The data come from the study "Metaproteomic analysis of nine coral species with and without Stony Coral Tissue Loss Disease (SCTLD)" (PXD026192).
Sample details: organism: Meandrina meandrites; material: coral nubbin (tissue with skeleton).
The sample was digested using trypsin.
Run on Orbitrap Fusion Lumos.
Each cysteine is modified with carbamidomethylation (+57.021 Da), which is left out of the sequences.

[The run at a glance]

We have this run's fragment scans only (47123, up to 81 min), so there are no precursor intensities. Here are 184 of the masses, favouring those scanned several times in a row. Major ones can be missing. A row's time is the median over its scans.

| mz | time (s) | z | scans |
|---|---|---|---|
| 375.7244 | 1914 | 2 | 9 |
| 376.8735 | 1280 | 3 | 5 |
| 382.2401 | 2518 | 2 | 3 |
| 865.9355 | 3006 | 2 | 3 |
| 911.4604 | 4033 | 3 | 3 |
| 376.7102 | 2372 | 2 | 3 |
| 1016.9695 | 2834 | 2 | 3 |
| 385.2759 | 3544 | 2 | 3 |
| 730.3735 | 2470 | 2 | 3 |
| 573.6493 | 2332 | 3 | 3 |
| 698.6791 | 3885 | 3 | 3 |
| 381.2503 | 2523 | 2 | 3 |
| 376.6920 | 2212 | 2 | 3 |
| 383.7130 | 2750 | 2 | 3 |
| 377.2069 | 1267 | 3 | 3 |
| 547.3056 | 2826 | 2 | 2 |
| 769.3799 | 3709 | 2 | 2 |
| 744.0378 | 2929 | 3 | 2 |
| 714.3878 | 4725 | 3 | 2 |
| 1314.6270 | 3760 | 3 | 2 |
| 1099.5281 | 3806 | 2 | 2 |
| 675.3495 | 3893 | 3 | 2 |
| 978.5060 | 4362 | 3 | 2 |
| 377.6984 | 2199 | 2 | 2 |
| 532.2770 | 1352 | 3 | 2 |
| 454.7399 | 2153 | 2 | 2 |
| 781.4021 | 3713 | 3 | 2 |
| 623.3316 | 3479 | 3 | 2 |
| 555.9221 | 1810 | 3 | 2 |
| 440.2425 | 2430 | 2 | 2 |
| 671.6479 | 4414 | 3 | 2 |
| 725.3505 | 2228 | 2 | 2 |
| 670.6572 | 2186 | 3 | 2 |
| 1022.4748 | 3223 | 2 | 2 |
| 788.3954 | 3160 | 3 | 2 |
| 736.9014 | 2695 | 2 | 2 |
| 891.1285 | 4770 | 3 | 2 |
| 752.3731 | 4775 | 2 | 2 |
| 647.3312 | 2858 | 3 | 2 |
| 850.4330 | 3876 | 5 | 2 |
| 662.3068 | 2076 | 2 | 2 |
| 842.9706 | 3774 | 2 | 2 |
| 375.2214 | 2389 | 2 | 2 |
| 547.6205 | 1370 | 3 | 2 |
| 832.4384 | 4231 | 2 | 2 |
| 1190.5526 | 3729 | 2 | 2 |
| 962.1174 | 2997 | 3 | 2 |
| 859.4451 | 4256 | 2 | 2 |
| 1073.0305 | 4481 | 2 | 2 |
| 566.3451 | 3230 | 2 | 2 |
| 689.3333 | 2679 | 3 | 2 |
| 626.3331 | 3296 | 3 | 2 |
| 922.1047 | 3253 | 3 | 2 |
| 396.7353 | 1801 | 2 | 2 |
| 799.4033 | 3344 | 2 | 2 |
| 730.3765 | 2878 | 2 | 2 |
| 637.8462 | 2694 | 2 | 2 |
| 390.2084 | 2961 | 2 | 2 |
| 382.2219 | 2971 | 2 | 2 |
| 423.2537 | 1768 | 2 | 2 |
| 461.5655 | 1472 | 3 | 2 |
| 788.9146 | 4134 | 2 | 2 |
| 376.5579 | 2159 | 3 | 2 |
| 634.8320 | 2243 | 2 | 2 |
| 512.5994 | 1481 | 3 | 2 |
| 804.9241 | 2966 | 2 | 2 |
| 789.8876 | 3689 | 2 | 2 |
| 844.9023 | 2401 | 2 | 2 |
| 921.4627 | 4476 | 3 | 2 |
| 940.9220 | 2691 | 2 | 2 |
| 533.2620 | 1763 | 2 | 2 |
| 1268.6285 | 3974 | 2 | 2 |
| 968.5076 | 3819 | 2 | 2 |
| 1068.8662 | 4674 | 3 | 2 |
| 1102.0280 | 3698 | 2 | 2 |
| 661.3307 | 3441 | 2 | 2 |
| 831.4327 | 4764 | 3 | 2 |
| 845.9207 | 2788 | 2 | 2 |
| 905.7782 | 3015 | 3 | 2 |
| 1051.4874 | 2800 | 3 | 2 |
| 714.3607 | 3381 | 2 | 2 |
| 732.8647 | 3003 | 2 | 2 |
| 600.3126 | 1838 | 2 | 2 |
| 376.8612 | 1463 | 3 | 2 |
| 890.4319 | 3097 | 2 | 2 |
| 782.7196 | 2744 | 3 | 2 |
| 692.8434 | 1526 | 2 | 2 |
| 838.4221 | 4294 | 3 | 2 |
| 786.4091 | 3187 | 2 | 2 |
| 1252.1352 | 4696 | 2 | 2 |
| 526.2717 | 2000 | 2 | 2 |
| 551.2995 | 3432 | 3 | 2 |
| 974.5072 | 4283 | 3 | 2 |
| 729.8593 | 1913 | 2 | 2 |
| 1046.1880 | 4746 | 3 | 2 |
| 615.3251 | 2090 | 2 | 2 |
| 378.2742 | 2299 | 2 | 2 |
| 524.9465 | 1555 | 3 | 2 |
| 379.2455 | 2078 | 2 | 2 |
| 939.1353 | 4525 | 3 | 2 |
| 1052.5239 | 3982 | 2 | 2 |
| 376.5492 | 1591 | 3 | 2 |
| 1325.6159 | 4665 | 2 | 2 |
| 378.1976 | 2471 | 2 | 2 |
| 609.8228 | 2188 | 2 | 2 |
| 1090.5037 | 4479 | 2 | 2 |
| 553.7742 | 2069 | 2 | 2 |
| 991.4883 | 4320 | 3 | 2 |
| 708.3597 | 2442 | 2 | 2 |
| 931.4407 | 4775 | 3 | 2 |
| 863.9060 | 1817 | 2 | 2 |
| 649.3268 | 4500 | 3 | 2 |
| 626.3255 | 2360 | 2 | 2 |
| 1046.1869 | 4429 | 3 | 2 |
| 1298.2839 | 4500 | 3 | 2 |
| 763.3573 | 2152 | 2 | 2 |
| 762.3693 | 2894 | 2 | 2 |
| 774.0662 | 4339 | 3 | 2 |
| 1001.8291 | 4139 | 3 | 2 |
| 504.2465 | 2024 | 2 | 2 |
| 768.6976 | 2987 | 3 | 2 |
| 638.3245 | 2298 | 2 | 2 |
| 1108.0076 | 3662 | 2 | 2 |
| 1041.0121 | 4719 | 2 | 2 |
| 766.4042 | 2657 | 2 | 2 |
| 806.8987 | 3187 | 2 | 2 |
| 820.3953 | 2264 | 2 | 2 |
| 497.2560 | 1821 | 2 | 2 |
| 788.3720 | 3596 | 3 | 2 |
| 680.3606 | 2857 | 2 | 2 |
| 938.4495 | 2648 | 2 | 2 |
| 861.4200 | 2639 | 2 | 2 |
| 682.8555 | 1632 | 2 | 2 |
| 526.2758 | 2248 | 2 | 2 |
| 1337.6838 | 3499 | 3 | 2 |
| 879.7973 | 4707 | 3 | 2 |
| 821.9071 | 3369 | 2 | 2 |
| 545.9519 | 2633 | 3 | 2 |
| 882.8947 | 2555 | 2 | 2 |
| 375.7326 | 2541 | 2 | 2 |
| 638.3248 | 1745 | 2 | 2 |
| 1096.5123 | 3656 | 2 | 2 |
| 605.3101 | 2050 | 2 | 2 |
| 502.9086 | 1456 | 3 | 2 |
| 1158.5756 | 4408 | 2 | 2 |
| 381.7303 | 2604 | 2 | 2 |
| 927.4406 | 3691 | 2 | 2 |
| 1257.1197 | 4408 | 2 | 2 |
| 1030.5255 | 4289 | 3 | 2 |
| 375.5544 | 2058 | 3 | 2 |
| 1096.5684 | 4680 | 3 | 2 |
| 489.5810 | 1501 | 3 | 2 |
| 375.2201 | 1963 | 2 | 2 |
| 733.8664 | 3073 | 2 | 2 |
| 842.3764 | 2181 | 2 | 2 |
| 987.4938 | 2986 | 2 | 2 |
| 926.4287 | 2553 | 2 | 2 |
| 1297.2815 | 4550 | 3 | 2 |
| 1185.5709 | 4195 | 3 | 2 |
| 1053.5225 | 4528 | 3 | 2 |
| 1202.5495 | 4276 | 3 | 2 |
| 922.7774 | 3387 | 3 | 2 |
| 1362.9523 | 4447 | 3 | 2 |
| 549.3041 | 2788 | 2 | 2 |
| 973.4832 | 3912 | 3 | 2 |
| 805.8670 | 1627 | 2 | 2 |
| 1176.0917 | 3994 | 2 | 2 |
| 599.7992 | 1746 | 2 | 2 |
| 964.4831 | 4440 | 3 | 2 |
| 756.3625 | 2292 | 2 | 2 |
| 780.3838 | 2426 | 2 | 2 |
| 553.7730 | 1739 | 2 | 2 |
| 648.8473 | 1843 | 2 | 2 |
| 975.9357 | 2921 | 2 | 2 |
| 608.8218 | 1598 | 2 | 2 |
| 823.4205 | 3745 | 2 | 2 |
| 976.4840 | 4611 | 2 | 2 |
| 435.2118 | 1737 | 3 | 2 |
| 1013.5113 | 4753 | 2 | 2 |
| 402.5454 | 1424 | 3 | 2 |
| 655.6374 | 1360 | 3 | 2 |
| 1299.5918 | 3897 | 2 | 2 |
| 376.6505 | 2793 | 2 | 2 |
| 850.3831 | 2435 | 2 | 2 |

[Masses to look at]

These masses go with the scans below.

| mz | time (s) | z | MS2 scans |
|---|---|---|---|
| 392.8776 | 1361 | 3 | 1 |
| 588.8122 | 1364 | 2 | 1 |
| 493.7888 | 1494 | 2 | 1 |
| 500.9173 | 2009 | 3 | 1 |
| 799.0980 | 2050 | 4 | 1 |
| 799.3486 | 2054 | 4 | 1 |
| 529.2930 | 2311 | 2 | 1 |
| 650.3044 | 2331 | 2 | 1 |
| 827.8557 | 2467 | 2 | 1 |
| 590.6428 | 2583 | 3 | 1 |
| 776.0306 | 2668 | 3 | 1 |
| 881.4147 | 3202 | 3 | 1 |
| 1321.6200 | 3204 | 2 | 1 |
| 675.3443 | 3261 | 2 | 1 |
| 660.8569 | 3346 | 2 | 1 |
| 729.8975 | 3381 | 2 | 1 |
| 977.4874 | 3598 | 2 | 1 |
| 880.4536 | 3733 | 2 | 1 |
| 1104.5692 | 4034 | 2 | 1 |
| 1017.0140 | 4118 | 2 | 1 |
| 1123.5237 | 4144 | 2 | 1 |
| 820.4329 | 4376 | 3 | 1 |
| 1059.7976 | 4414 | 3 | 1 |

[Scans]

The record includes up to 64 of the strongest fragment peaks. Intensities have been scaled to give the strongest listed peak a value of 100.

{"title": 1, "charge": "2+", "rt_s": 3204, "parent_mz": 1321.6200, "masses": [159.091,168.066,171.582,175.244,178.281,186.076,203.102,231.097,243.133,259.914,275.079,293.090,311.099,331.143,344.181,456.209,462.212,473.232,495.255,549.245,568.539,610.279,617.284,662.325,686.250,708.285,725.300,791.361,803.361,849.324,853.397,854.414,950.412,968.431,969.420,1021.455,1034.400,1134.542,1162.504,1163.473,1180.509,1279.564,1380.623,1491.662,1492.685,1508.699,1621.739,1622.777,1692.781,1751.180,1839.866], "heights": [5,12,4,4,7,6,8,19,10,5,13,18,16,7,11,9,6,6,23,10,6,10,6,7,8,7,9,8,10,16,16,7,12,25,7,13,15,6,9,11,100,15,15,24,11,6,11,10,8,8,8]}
Marked peaks:
495.26	y4
610.28	y5
725.30	y6
853.40	y7
968.43	y8
1180.51	y10
1279.56	y11
231.10	b2
344.18	b3
473.23	b4
617.28	b6
803.36	b7
950.41	b8
1021.46	b9
1134.54	b10
708.29	y6-NH3
1162.50	y10-H2O
1163.47	y10-NH3
203.10	a2
243.13	EL internal
456.21	PDDK internal
462.21	GWFA internal
159.09	immonium W
Best hit: TELESGWFAIQ[Deamidated]VVPDDKDDYGQK at M+1
Confidence: 0.70
Alternative assignments: TELESGWFAIQVVPDDKDDYGQK at M+2 (prob. 0.20)

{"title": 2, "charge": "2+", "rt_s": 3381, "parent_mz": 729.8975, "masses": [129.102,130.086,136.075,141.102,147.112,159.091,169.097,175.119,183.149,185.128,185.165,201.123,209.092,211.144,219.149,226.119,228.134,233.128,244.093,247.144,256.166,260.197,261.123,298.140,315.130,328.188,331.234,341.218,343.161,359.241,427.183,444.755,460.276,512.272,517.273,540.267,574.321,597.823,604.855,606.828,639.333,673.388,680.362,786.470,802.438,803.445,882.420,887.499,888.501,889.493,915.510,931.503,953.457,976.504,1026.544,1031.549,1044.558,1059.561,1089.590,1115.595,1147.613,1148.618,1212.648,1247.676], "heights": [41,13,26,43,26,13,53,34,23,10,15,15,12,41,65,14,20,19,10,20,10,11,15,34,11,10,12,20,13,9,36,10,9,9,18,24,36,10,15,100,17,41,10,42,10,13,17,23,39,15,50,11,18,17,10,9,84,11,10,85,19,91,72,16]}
Marked peaks:
147.11	y1
260.20	y2
331.23	y3
460.28	y4
574.32	y5
673.39	y6
786.47	y7
915.51	y8
1044.56	y9
1115.60	y10
1212.65	y11
606.83	y11 2+
680.36	y12 2+
247.14	b2
129.10	y1-H2O
130.09	y1-NH3
1026.54	y9-H2O
597.82	y11-H2O 2+
219.15	a2
141.10	PA-CO internal
169.10	PA internal
185.13	AI internal
244.09	NE internal
298.14	PAE internal
315.13	NEA internal
343.16	VNE internal
427.18	PAEE internal
540.27	PAEEL internal
639.33	PAEELV internal
Best hit: VFPAEELVNEAIK
Confidence: 0.99

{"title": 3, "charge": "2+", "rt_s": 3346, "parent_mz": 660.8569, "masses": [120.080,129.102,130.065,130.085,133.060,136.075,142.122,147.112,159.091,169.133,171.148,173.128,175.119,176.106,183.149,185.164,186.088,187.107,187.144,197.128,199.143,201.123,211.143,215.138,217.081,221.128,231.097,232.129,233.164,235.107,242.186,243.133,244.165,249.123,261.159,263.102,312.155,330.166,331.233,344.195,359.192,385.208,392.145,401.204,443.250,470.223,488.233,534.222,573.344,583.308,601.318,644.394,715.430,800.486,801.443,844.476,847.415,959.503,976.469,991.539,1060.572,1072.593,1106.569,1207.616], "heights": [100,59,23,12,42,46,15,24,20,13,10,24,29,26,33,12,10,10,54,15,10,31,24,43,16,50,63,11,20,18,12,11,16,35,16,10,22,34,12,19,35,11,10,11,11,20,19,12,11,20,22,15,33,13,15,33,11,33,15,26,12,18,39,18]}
Marked peaks:
231.10	y2
359.19	y3
959.50	y9
1072.59	y10
249.12	b2
344.20	b3-H2O
221.13	a2
312.16	TDL-H2O internal
330.17	TDL internal
401.20	ATDL internal
443.25	TDLL internal
120.08	immonium F
Best hit: FTLSATDLLKPD
Confidence: 0.80
Alternative assignments: none of these (prob. 0.20)

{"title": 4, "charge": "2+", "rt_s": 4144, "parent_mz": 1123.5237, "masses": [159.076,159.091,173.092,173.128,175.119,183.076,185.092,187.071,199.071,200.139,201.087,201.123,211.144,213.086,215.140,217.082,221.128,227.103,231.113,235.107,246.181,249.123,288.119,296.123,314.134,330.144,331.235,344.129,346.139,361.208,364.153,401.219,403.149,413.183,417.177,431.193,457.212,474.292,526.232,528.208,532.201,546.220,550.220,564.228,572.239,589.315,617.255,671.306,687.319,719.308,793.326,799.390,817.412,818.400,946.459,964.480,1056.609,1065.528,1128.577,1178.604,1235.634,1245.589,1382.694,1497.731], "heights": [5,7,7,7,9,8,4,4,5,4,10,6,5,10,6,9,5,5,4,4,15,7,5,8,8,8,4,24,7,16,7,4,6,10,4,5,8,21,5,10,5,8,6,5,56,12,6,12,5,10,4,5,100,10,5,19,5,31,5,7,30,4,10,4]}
Marked peaks:
246.18	y2
361.21	y3
474.29	y4
589.32	y5
817.41	y7
964.48	y8
1065.53	y9
1178.60	y10
1235.63	y11
1382.69	y12
201.09	b2
564.23	b5
183.08	b2-H2O
330.14	b3-H2O
431.19	b4-H2O
546.22	b5-H2O
617.26	b6-H2O
173.09	a2
159.08	DA-CO internal
187.07	DA internal
199.07	TD-H2O internal
215.14	IT internal
217.08	TD internal
221.13	FT-CO internal
231.11	FT-H2O internal
249.12	FT internal
288.12	TDA internal
344.13	PMD internal
403.15	TDAD internal
457.21	PMDL internal
572.24	PMDLD internal
671.31	PMDLDV internal
Best hit: EAFTDADNFGITFPMDLDVK
Confidence: 0.99

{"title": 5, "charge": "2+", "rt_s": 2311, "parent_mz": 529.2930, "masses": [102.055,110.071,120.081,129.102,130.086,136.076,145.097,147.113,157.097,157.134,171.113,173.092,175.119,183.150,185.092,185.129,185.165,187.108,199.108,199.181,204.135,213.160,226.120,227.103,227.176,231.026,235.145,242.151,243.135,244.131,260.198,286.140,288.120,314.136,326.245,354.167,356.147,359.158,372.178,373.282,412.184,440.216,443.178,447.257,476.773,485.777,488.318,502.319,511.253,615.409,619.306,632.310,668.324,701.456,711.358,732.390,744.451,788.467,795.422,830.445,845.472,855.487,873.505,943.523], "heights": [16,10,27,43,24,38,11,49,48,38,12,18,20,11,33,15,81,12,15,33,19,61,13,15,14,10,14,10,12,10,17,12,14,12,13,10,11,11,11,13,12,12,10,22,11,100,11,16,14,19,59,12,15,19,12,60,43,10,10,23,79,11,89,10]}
Marked peaks:
147.11	y1
260.20	y2
373.28	y3
615.41	y5
744.45	y6
485.78	y8 2+
185.09	b2
314.14	b3
443.18	b4
129.10	y1-H2O
130.09	y1-NH3
855.49	y7-H2O
476.77	y8-H2O 2+
157.10	a2
286.14	a3
354.17	EEI-H2O internal
356.15	PEE internal
372.18	EEI internal
711.36	PEEIEL internal
102.06	immonium E
Best hit: SPEEIELIK
Confidence: 0.99

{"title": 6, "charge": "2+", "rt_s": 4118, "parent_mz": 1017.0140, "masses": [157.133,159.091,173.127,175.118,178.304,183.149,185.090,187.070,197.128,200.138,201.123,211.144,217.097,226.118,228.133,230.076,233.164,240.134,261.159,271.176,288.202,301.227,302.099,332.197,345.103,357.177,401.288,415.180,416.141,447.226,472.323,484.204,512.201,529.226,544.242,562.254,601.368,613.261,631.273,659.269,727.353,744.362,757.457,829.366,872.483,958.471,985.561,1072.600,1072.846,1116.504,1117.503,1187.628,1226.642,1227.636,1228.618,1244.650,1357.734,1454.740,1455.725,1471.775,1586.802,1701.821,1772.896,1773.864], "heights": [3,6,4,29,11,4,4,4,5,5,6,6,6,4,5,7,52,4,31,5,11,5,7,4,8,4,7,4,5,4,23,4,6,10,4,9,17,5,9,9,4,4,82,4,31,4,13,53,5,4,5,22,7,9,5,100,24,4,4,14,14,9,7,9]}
Marked peaks:
175.12	y1
288.20	y2
401.29	y3
472.32	y4
601.37	y5
757.46	y7
872.48	y8
985.56	y9
1072.60	y10
1187.63	y11
1244.65	y12
1357.73	y13
1471.78	y14
1586.80	y15
1701.82	y16
261.16	b2
332.20	b3
447.23	b4
562.25	b5
271.18	y2-NH3
1226.64	y12-H2O
1227.64	y12-NH3
1454.74	y14-NH3
544.24	b5-H2O
659.27	b6-NH3
829.37	b8-NH3
233.16	a2
173.13	SL-CO internal
187.07	AD internal
200.14	NL-CO internal
201.12	SL internal
228.13	NL internal
230.08	DN internal
302.10	ADD internal
345.10	DDN internal
357.18	GVEA internal
415.18	LADD internal
416.14	ADDN internal
Best hit: FLADDNLGDSLDGVEALIR
Confidence: 0.99

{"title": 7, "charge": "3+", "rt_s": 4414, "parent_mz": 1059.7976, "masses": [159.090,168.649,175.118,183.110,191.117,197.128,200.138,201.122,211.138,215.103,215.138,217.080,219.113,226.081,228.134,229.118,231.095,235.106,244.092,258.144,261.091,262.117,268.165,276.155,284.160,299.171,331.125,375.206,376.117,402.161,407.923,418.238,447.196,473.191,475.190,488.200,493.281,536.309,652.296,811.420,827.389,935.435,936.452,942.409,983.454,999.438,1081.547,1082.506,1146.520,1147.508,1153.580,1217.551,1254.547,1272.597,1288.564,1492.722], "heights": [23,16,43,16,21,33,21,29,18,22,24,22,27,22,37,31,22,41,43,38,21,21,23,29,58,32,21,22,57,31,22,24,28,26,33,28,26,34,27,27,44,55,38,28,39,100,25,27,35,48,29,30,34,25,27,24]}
Marked peaks:
276.16	y2
536.31	y4
827.39	y7
942.41	y8
999.44	y9
1146.52	y10
1217.55	y11
1288.56	y12
261.09	b2
376.12	b3
475.19	b4
1254.55	b10
258.14	y2-H2O
299.17	NLA internal
331.13	SNE internal
402.16	ASNE internal
473.19	EDVE internal
Best hit: MEDVEEFFNLASNEAYAAFGDGSM[Oxidation]FIEK
Confidence: 0.90

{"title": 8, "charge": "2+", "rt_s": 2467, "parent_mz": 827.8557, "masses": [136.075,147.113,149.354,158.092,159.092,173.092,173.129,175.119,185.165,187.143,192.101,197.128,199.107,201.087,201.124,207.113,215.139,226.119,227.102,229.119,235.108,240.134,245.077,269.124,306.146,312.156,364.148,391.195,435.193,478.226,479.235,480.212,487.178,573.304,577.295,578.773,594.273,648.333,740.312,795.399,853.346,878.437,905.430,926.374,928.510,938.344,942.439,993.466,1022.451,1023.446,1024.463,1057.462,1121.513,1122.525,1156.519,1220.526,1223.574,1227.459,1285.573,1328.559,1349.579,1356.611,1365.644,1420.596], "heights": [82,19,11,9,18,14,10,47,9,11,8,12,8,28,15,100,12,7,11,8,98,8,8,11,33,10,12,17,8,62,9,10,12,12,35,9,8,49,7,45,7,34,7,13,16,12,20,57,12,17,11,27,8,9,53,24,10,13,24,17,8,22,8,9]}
Marked peaks:
175.12	y1
391.20	y3
478.23	y4
577.30	y5
942.44	y8
1057.46	y9
1220.53	y10
1349.58	y11
1420.60	y12
235.11	b2
306.15	b3
435.19	b4
158.09	y1-NH3
207.11	a2
173.09	AE-CO internal
201.09	AE internal
364.15	YAE internal
136.08	immonium Y
Best hit: AYAEYDMFSVSSER
Confidence: 0.99

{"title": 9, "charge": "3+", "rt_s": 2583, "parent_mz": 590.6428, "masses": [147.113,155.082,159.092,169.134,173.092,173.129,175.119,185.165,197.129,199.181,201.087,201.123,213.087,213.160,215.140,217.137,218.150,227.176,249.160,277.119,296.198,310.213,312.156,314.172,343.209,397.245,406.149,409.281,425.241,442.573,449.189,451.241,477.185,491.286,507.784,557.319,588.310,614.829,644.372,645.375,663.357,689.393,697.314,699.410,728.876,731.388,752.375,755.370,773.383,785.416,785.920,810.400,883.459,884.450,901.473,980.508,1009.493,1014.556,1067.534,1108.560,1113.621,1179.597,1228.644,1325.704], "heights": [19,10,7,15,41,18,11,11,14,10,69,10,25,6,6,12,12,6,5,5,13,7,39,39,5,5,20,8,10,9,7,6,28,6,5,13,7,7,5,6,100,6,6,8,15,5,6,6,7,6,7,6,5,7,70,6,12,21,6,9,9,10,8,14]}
Marked peaks:
147.11	y1
218.15	y2
689.39	y6
901.47	y8
451.24	y8 2+
1014.56	y9
507.78	y9 2+
1113.62	y10
557.32	y10 2+
1228.64	y11
614.83	y11 2+
1325.70	y12
663.36	y12 2+
728.88	y13 2+
785.42	y14 2+
201.09	b2
314.17	b3
201.12	y2-NH3
883.46	y8-H2O
884.45	y8-NH3
173.09	a2
185.17	VL-CO internal
213.09	PD internal
213.16	VL internal
310.21	VLP internal
312.16	PDV internal
425.24	PDVL internal
785.92	y14 2+ isotope
Best hit: AELMPDVLPDRSEVAK
Confidence: 0.99

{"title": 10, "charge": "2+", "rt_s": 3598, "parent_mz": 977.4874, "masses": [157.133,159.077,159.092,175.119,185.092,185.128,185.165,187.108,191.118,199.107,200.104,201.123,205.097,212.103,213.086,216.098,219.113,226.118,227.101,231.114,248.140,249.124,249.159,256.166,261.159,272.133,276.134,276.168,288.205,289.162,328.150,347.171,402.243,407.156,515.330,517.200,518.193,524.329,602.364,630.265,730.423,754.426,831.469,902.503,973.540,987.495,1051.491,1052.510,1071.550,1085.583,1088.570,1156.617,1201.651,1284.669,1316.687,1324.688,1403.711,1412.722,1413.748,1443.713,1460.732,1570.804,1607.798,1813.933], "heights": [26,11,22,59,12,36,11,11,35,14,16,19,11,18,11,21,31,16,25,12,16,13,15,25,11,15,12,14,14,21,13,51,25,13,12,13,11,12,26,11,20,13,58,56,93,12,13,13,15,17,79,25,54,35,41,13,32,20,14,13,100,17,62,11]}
Marked peaks:
175.12	y1
289.16	y2
402.24	y3
515.33	y4
602.36	y5
730.42	y6
831.47	y7
902.50	y8
973.54	y9
1088.57	y10
1201.65	y11
1316.69	y12
1403.71	y13
1460.73	y14
1607.80	y15
219.11	b2
347.17	b3
272.13	y2-NH3
1071.55	y10-NH3
1443.71	y14-NH3
191.12	a2
200.10	AQ internal
201.12	SL internal
205.10	FG internal
216.10	QS internal
248.14	QF-CO internal
276.13	QF internal
407.16	FGSD internal
Best hit: FAQFGSDLDAATQSLLNR
Confidence: 0.99

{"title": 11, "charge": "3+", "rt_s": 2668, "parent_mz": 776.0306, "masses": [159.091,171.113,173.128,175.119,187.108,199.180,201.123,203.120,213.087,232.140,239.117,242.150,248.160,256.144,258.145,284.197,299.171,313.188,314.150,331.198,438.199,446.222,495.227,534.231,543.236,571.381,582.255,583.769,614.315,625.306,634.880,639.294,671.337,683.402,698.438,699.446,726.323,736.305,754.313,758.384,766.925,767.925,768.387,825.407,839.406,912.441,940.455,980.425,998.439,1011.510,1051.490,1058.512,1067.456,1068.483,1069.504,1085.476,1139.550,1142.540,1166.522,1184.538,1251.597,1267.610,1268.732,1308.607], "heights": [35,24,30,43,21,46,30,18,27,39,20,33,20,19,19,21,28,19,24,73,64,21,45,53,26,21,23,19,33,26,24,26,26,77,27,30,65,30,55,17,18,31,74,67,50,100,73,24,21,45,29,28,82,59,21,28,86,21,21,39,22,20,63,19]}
Marked peaks:
331.20	y3
446.22	y4
614.32	y6
671.34	y7
768.39	y8
825.41	y9
912.44	y10
1011.51	y11
1142.54	y12
495.23	b5
754.31	b8
998.44	b10
1085.48	b11
543.24	b11 2+
1184.54	b12
313.19	y3-H2O
239.12	b5-H2O 2+
736.31	b8-H2O
980.43	b10-H2O
1067.46	b11-H2O
534.23	b11-H2O 2+
1166.52	b12-H2O
583.77	b12-H2O 2+
187.11	SV internal
213.09	DP internal
438.20	PGPAD internal
Best hit: SGNHVN[Deamidated]GSPFSVMVSGPGPADPSK
Confidence: 0.90

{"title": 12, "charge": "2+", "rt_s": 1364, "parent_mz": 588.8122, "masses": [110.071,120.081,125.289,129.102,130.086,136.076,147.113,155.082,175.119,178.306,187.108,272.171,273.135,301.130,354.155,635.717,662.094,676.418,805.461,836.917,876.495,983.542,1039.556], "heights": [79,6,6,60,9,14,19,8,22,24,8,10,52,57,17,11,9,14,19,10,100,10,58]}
Marked peaks:
175.12	y1
272.17	y2
676.42	y5
805.46	y6
876.50	y7
1039.56	y8
301.13	b2
354.16	b3-H2O
273.14	a2
110.07	immonium H
136.08	immonium Y
Best hit: HYAELYKPR
Confidence: 0.99

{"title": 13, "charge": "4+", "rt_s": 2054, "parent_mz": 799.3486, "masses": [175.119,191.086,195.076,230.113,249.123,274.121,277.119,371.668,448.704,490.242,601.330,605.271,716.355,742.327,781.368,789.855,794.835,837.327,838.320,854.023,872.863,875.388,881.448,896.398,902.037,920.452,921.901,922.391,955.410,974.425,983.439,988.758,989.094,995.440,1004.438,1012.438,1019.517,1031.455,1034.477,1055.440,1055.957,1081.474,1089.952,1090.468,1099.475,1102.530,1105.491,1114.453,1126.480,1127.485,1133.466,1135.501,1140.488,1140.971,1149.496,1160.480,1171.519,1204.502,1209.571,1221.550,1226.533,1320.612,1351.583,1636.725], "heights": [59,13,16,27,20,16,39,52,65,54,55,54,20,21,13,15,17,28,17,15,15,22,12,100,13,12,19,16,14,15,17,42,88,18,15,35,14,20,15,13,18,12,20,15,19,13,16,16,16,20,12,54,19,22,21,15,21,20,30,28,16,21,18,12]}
Marked peaks:
175.12	y1
490.24	y3
605.27	y4
742.33	y5
371.67	y5 2+
896.40	y7
448.70	y7 2+
1171.52	y10
921.90	y16 2+
995.44	y17 2+
988.76	y26 3+
1031.46	y27 3+
230.11	b2
875.39	b8
1004.44	b9
1133.47	b10
1204.50	b11
1351.58	b12
1636.73	b15
1055.44	b19 2+
1149.50	b21 2+
1226.53	b23 2+
902.04	b25 3+
1089.95	b20-H2O 2+
1090.47	b20-NH3 2+
1140.49	b21-H2O 2+
1140.97	b21-NH3 2+
794.84	precursor-NH3 4+
989.09	y26 3+ isotope
Best hit: TQTSN[Deamidated]RADEEAFVADRDDSSTPGHDWER at M+1
Confidence: 0.90

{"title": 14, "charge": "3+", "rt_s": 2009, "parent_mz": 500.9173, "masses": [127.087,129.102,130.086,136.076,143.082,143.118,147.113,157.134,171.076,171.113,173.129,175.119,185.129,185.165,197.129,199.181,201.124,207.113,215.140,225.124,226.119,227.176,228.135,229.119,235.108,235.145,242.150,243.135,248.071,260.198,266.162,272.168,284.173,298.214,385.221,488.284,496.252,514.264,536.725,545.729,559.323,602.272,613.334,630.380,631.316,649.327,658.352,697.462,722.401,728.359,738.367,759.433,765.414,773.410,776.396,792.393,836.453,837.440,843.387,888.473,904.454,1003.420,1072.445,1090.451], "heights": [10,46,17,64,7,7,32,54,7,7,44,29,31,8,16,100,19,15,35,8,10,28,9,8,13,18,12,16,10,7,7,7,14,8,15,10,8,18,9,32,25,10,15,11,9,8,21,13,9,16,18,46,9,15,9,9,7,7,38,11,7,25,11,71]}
Marked peaks: none made
Best hit: no reliable match

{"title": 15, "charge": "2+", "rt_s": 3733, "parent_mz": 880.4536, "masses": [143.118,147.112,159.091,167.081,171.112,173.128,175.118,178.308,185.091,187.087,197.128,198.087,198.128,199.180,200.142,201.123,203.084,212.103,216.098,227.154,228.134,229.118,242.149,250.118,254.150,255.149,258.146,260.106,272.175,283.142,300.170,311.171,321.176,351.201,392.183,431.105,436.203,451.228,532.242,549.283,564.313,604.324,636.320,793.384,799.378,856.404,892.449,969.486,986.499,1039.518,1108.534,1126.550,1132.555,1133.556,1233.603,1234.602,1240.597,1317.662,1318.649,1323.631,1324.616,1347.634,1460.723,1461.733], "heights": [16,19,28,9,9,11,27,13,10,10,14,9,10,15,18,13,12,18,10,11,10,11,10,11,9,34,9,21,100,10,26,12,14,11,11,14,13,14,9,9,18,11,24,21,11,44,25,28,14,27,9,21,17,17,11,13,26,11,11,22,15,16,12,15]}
Marked peaks:
147.11	y1
321.18	y3
436.20	y4
549.28	y5
636.32	y6
799.38	y7
856.40	y8
969.49	y9
1132.56	y10
1233.60	y11
1347.63	y12
1460.72	y13
300.17	b2
272.18	a2
159.09	immonium W
1133.56	y10 isotope
1234.60	y11 isotope
1461.73	y13 isotope
Best hit: WILNTYLGYSLDSSK
Confidence: 0.99

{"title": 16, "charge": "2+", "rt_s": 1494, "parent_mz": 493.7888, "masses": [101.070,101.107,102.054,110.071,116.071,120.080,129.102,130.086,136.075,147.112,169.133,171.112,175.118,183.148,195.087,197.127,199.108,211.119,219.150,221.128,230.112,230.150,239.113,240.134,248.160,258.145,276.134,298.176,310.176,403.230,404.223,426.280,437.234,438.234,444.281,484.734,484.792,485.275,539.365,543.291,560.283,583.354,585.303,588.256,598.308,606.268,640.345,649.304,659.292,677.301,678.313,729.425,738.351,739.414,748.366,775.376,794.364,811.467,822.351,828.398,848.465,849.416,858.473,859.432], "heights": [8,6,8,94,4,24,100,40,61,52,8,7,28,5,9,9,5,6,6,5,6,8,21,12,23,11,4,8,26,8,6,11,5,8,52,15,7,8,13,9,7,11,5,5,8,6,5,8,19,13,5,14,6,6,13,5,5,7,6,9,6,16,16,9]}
Marked peaks:
147.11	y1
248.16	y2
444.28	y4
729.43	y6
858.47	y7
258.15	b2
543.29	b4
640.35	b5
739.41	b6
129.10	y1-H2O
130.09	y1-NH3
240.13	b2-H2O
101.11	a1
230.15	a2
485.28	precursor-NH3 2+
298.18	PVT internal
102.05	immonium E
Best hit: KEWVPVTK
Confidence: 0.99

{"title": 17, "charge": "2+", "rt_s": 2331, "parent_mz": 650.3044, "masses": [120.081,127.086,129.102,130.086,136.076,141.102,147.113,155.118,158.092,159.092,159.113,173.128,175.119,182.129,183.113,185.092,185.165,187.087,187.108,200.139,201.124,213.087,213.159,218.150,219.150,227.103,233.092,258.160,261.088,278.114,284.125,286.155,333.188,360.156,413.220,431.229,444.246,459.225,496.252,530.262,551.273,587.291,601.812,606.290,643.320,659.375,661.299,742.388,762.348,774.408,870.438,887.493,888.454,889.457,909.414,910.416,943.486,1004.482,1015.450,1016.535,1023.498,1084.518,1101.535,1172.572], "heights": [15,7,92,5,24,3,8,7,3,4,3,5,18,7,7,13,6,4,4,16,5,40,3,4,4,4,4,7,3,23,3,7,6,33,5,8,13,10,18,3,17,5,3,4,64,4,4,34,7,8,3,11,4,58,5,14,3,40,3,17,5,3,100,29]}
Marked peaks:
147.11	y1
218.15	y2
444.25	y4
661.30	y6
762.35	y7
909.41	y8
278.11	b2
129.10	y1-H2O
130.09	y1-NH3
200.14	y2-H2O
201.12	y2-NH3
1004.48	y9-H2O
261.09	b2-NH3
120.08	immonium F
136.08	immonium Y
Best hit: YNIFTGCPEAK
Confidence: 0.99

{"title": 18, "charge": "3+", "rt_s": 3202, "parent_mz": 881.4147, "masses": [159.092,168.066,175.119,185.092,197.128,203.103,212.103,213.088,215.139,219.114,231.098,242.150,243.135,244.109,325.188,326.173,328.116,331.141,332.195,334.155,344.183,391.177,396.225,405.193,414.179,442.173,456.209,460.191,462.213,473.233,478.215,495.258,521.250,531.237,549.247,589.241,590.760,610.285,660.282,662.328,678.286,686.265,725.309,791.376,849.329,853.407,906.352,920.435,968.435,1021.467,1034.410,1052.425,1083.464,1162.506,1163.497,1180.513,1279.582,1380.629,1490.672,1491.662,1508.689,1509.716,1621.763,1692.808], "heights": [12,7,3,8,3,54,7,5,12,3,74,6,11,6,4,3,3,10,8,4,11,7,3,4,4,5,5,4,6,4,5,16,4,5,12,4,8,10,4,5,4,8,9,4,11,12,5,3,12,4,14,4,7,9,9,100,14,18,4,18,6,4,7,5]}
Marked peaks:
332.20	y3
495.26	y4
610.29	y5
725.31	y6
853.41	y7
968.44	y8
1083.46	y9
1180.51	y10
590.76	y10 2+
1279.58	y11
231.10	b2
344.18	b3
1021.47	b9
1162.51	y10-H2O
1163.50	y10-NH3
1490.67	y13-NH3
213.09	b2-H2O
326.17	b3-H2O
203.10	a2
197.13	VP internal
215.14	EL-CO internal
219.11	FA internal
243.14	EL internal
244.11	GW internal
328.12	PDD internal
331.14	SGW internal
334.16	WF internal
391.18	GWF internal
405.19	WFA internal
456.21	PDDK internal
462.21	GWFA internal
686.27	PDDKDD internal
159.09	immonium W
Best hit: TELESGWFAIQ[Deamidated]VVPDDKDDYGQK at M+1
Confidence: 0.80
Alternative assignments: TELESGWFAIQVVPDDKDDYGQK at M+2 (prob. 0.10)

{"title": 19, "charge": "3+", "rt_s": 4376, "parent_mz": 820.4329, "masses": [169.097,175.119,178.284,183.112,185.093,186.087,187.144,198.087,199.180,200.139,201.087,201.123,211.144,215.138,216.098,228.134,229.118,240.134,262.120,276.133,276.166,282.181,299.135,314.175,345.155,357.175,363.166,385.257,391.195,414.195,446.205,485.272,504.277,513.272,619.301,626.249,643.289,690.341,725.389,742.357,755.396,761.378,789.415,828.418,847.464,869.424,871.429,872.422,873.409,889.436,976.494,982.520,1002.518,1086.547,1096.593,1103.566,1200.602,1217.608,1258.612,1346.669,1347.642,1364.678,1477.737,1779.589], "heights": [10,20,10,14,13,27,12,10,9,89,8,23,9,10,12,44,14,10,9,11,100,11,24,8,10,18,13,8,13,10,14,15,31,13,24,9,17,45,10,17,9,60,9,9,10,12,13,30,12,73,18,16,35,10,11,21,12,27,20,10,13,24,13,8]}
Marked peaks:
175.12	y1
276.17	y2
391.20	y3
504.28	y4
619.30	y5
690.34	y6
761.38	y7
889.44	y8
1002.52	y9
1103.57	y10
1217.61	y11
1364.68	y12
228.13	b2
357.18	b3
414.20	b4
513.27	b5
982.52	b10
871.43	y8-H2O
1086.55	y10-NH3
1346.67	y12-H2O
1347.64	y12-NH3
200.14	a2
485.27	a5
187.14	TI-CO internal
198.09	NT-H2O internal
201.09	AE internal
201.12	DI-CO internal
215.14	TI internal
216.10	NT internal
229.12	DI internal
262.12	FN internal
345.16	FNT-H2O internal
363.17	FNT internal
Best hit: NIEGVGVAELLFNTIQAADIDTR
Confidence: 0.99

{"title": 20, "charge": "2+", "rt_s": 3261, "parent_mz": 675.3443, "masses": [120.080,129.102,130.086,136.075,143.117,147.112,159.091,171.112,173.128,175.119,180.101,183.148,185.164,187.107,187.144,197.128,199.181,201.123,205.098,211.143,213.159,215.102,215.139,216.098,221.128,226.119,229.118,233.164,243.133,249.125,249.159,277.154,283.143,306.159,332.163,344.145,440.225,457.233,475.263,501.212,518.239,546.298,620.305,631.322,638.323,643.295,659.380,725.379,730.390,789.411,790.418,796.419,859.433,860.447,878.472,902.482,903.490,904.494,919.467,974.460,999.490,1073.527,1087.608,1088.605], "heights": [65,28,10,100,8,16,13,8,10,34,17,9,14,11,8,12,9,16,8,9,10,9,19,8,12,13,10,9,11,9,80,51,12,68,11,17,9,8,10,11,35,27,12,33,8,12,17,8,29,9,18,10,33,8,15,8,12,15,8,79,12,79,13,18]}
Marked peaks:
175.12	y1
306.16	y2
518.24	y4
631.32	y5
730.39	y6
859.43	y7
974.46	y8
1073.53	y9
277.15	b2
501.21	y4-NH3
249.16	a2
183.15	LP-CO internal
185.16	LV-CO internal
187.11	VD-CO internal
201.12	EV-CO internal
211.14	LP internal
213.16	LV internal
215.10	VD internal
229.12	EV internal
344.15	VDE internal
136.08	immonium Y
Best hit: YLVDEVLPDMR
Confidence: 0.99

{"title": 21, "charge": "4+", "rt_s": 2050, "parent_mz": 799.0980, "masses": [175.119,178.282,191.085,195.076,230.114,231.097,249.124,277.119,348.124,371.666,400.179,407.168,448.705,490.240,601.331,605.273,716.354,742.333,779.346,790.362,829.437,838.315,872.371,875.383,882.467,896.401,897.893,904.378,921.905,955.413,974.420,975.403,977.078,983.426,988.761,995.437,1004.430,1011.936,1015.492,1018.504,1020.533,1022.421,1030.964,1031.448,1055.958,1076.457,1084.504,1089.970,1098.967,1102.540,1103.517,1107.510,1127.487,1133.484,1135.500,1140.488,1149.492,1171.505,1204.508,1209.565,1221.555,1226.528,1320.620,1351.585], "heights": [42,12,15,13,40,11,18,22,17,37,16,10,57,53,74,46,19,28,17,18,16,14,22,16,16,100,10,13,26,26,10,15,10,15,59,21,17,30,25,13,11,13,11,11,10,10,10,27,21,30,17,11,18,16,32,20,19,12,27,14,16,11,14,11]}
Marked peaks:
175.12	y1
490.24	y3
605.27	y4
742.33	y5
371.67	y5 2+
400.18	y6 2+
896.40	y7
448.71	y7 2+
1171.51	y10
779.35	y13 2+
872.37	y15 2+
921.91	y16 2+
995.44	y17 2+
1030.96	y18 2+
988.76	y26 3+
1031.45	y27 3+
230.11	b2
875.38	b8
1004.43	b9
1204.51	b11
1351.59	b12
1011.94	b18 2+
1098.97	b20 2+
1149.49	b21 2+
1226.53	b23 2+
1089.97	b20-H2O 2+
1140.49	b21-H2O 2+
407.17	PGHD internal
Best hit: TQTSN[Deamidated]RADEEAFVADRDDSSTPGHDWER
Confidence: 0.80
Alternative assignments: TQ[Deamidated]TSNRADEEAFVADRDDSSTPGHDWER (prob. 0.10)

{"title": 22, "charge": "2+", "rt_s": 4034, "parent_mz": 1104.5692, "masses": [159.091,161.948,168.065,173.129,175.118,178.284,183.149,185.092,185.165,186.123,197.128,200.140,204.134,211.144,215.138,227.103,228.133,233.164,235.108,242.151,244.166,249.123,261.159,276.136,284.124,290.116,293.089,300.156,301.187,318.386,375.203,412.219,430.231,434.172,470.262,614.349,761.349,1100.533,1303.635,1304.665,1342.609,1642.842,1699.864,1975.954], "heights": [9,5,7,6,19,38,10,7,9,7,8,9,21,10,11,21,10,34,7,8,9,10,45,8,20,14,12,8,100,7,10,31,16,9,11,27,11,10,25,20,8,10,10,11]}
Marked peaks:
204.13	y2
301.19	y3
430.23	y4
614.35	y6
1303.64	y12
1642.84	y15
1699.86	y16
261.16	b2
186.12	y2-H2O
412.22	y4-H2O
233.16	a2
200.14	QV-CO internal
227.10	PE internal
228.13	QV internal
249.12	FT internal
276.14	FQ internal
284.12	GPE internal
300.16	EIG internal
375.20	FQV internal
Best hit: LFFTGPEIGEEFQVAIEPGK
Confidence: 0.90

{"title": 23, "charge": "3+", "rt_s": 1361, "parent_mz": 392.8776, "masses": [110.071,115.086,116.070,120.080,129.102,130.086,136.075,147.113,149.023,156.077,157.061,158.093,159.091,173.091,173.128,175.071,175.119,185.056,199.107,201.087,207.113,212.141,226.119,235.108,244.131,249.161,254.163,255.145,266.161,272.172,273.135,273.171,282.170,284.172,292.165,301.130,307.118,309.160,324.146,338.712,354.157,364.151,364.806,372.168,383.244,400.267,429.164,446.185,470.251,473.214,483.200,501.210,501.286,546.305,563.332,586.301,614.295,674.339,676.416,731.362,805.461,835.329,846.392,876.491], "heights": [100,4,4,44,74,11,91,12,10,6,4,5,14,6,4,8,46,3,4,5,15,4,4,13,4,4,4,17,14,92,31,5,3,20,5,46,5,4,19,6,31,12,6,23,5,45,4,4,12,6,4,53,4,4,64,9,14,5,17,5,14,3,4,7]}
The same neutral mass as scan 12, at another charge and at about the same time. The peaks in common include scan 12's b2, y1, y2, y5, y6 and y7.
Marked peaks:
175.12	y1
272.17	y2
400.27	y3
563.33	y4
282.17	y4 2+
676.42	y5
338.71	y5 2+
805.46	y6
876.49	y7
301.13	b2
372.17	b3
501.21	b4
614.30	b5
158.09	y1-NH3
254.16	y2-H2O
255.15	y2-NH3
383.24	y3-NH3
546.31	y4-NH3
354.16	b3-H2O
483.20	b4-H2O
273.14	a2
473.21	a4
586.30	a5
173.09	AE-CO internal
201.09	AE internal
207.11	YA-CO internal
235.11	YA internal
292.17	YK internal
364.15	YAE internal
110.07	immonium H
136.08	immonium Y
Best hit: HYAELYKPR
Confidence: 0.99

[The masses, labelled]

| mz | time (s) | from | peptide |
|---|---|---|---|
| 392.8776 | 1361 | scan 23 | HYAELYKPR |
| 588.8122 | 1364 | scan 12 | HYAELYKPR |
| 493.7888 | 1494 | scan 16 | KEWVPVTK |
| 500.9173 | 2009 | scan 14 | unlabelled |
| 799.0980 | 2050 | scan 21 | TQTSN[Deamidated]RADEEAFVADRDDSSTPGHDWER (site uncertain) |
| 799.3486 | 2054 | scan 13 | TQTSN[Deamidated]RADEEAFVADRDDSSTPGHDWER at M+1 |
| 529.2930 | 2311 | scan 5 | SPEEIELIK |
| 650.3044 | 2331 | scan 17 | YNIFTGCPEAK |
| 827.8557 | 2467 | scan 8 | AYAEYDMFSVSSER |
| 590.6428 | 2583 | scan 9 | AELMPDVLPDRSEVAK |
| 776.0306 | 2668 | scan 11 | SGNHVN[Deamidated]GSPFSVMVSGPGPADPSK |
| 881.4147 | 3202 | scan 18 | TELESGWFAIQ[Deamidated]VVPDDKDDYGQK at M+1 (uncertain) |
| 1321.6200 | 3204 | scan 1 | TELESGWFAIQ[Deamidated]VVPDDKDDYGQK at M+1 (uncertain) |
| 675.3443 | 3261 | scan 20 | YLVDEVLPDMR |
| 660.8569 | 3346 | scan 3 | FTLSATDLLKPD (uncertain) |
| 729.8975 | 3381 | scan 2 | VFPAEELVNEAIK |
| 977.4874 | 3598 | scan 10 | FAQFGSDLDAATQSLLNR |
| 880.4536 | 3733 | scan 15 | WILNTYLGYSLDSSK |
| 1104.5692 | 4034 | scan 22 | LFFTGPEIGEEFQVAIEPGK |
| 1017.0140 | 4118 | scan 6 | FLADDNLGDSLDGVEALIR |
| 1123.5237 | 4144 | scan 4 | EAFTDADNFGITFPMDLDVK |
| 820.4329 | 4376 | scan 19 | NIEGVGVAELLFNTIQAADIDTR |
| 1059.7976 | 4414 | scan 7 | MEDVEEFFNLASNEAYAAFGDGSM[Oxidation]FIEK |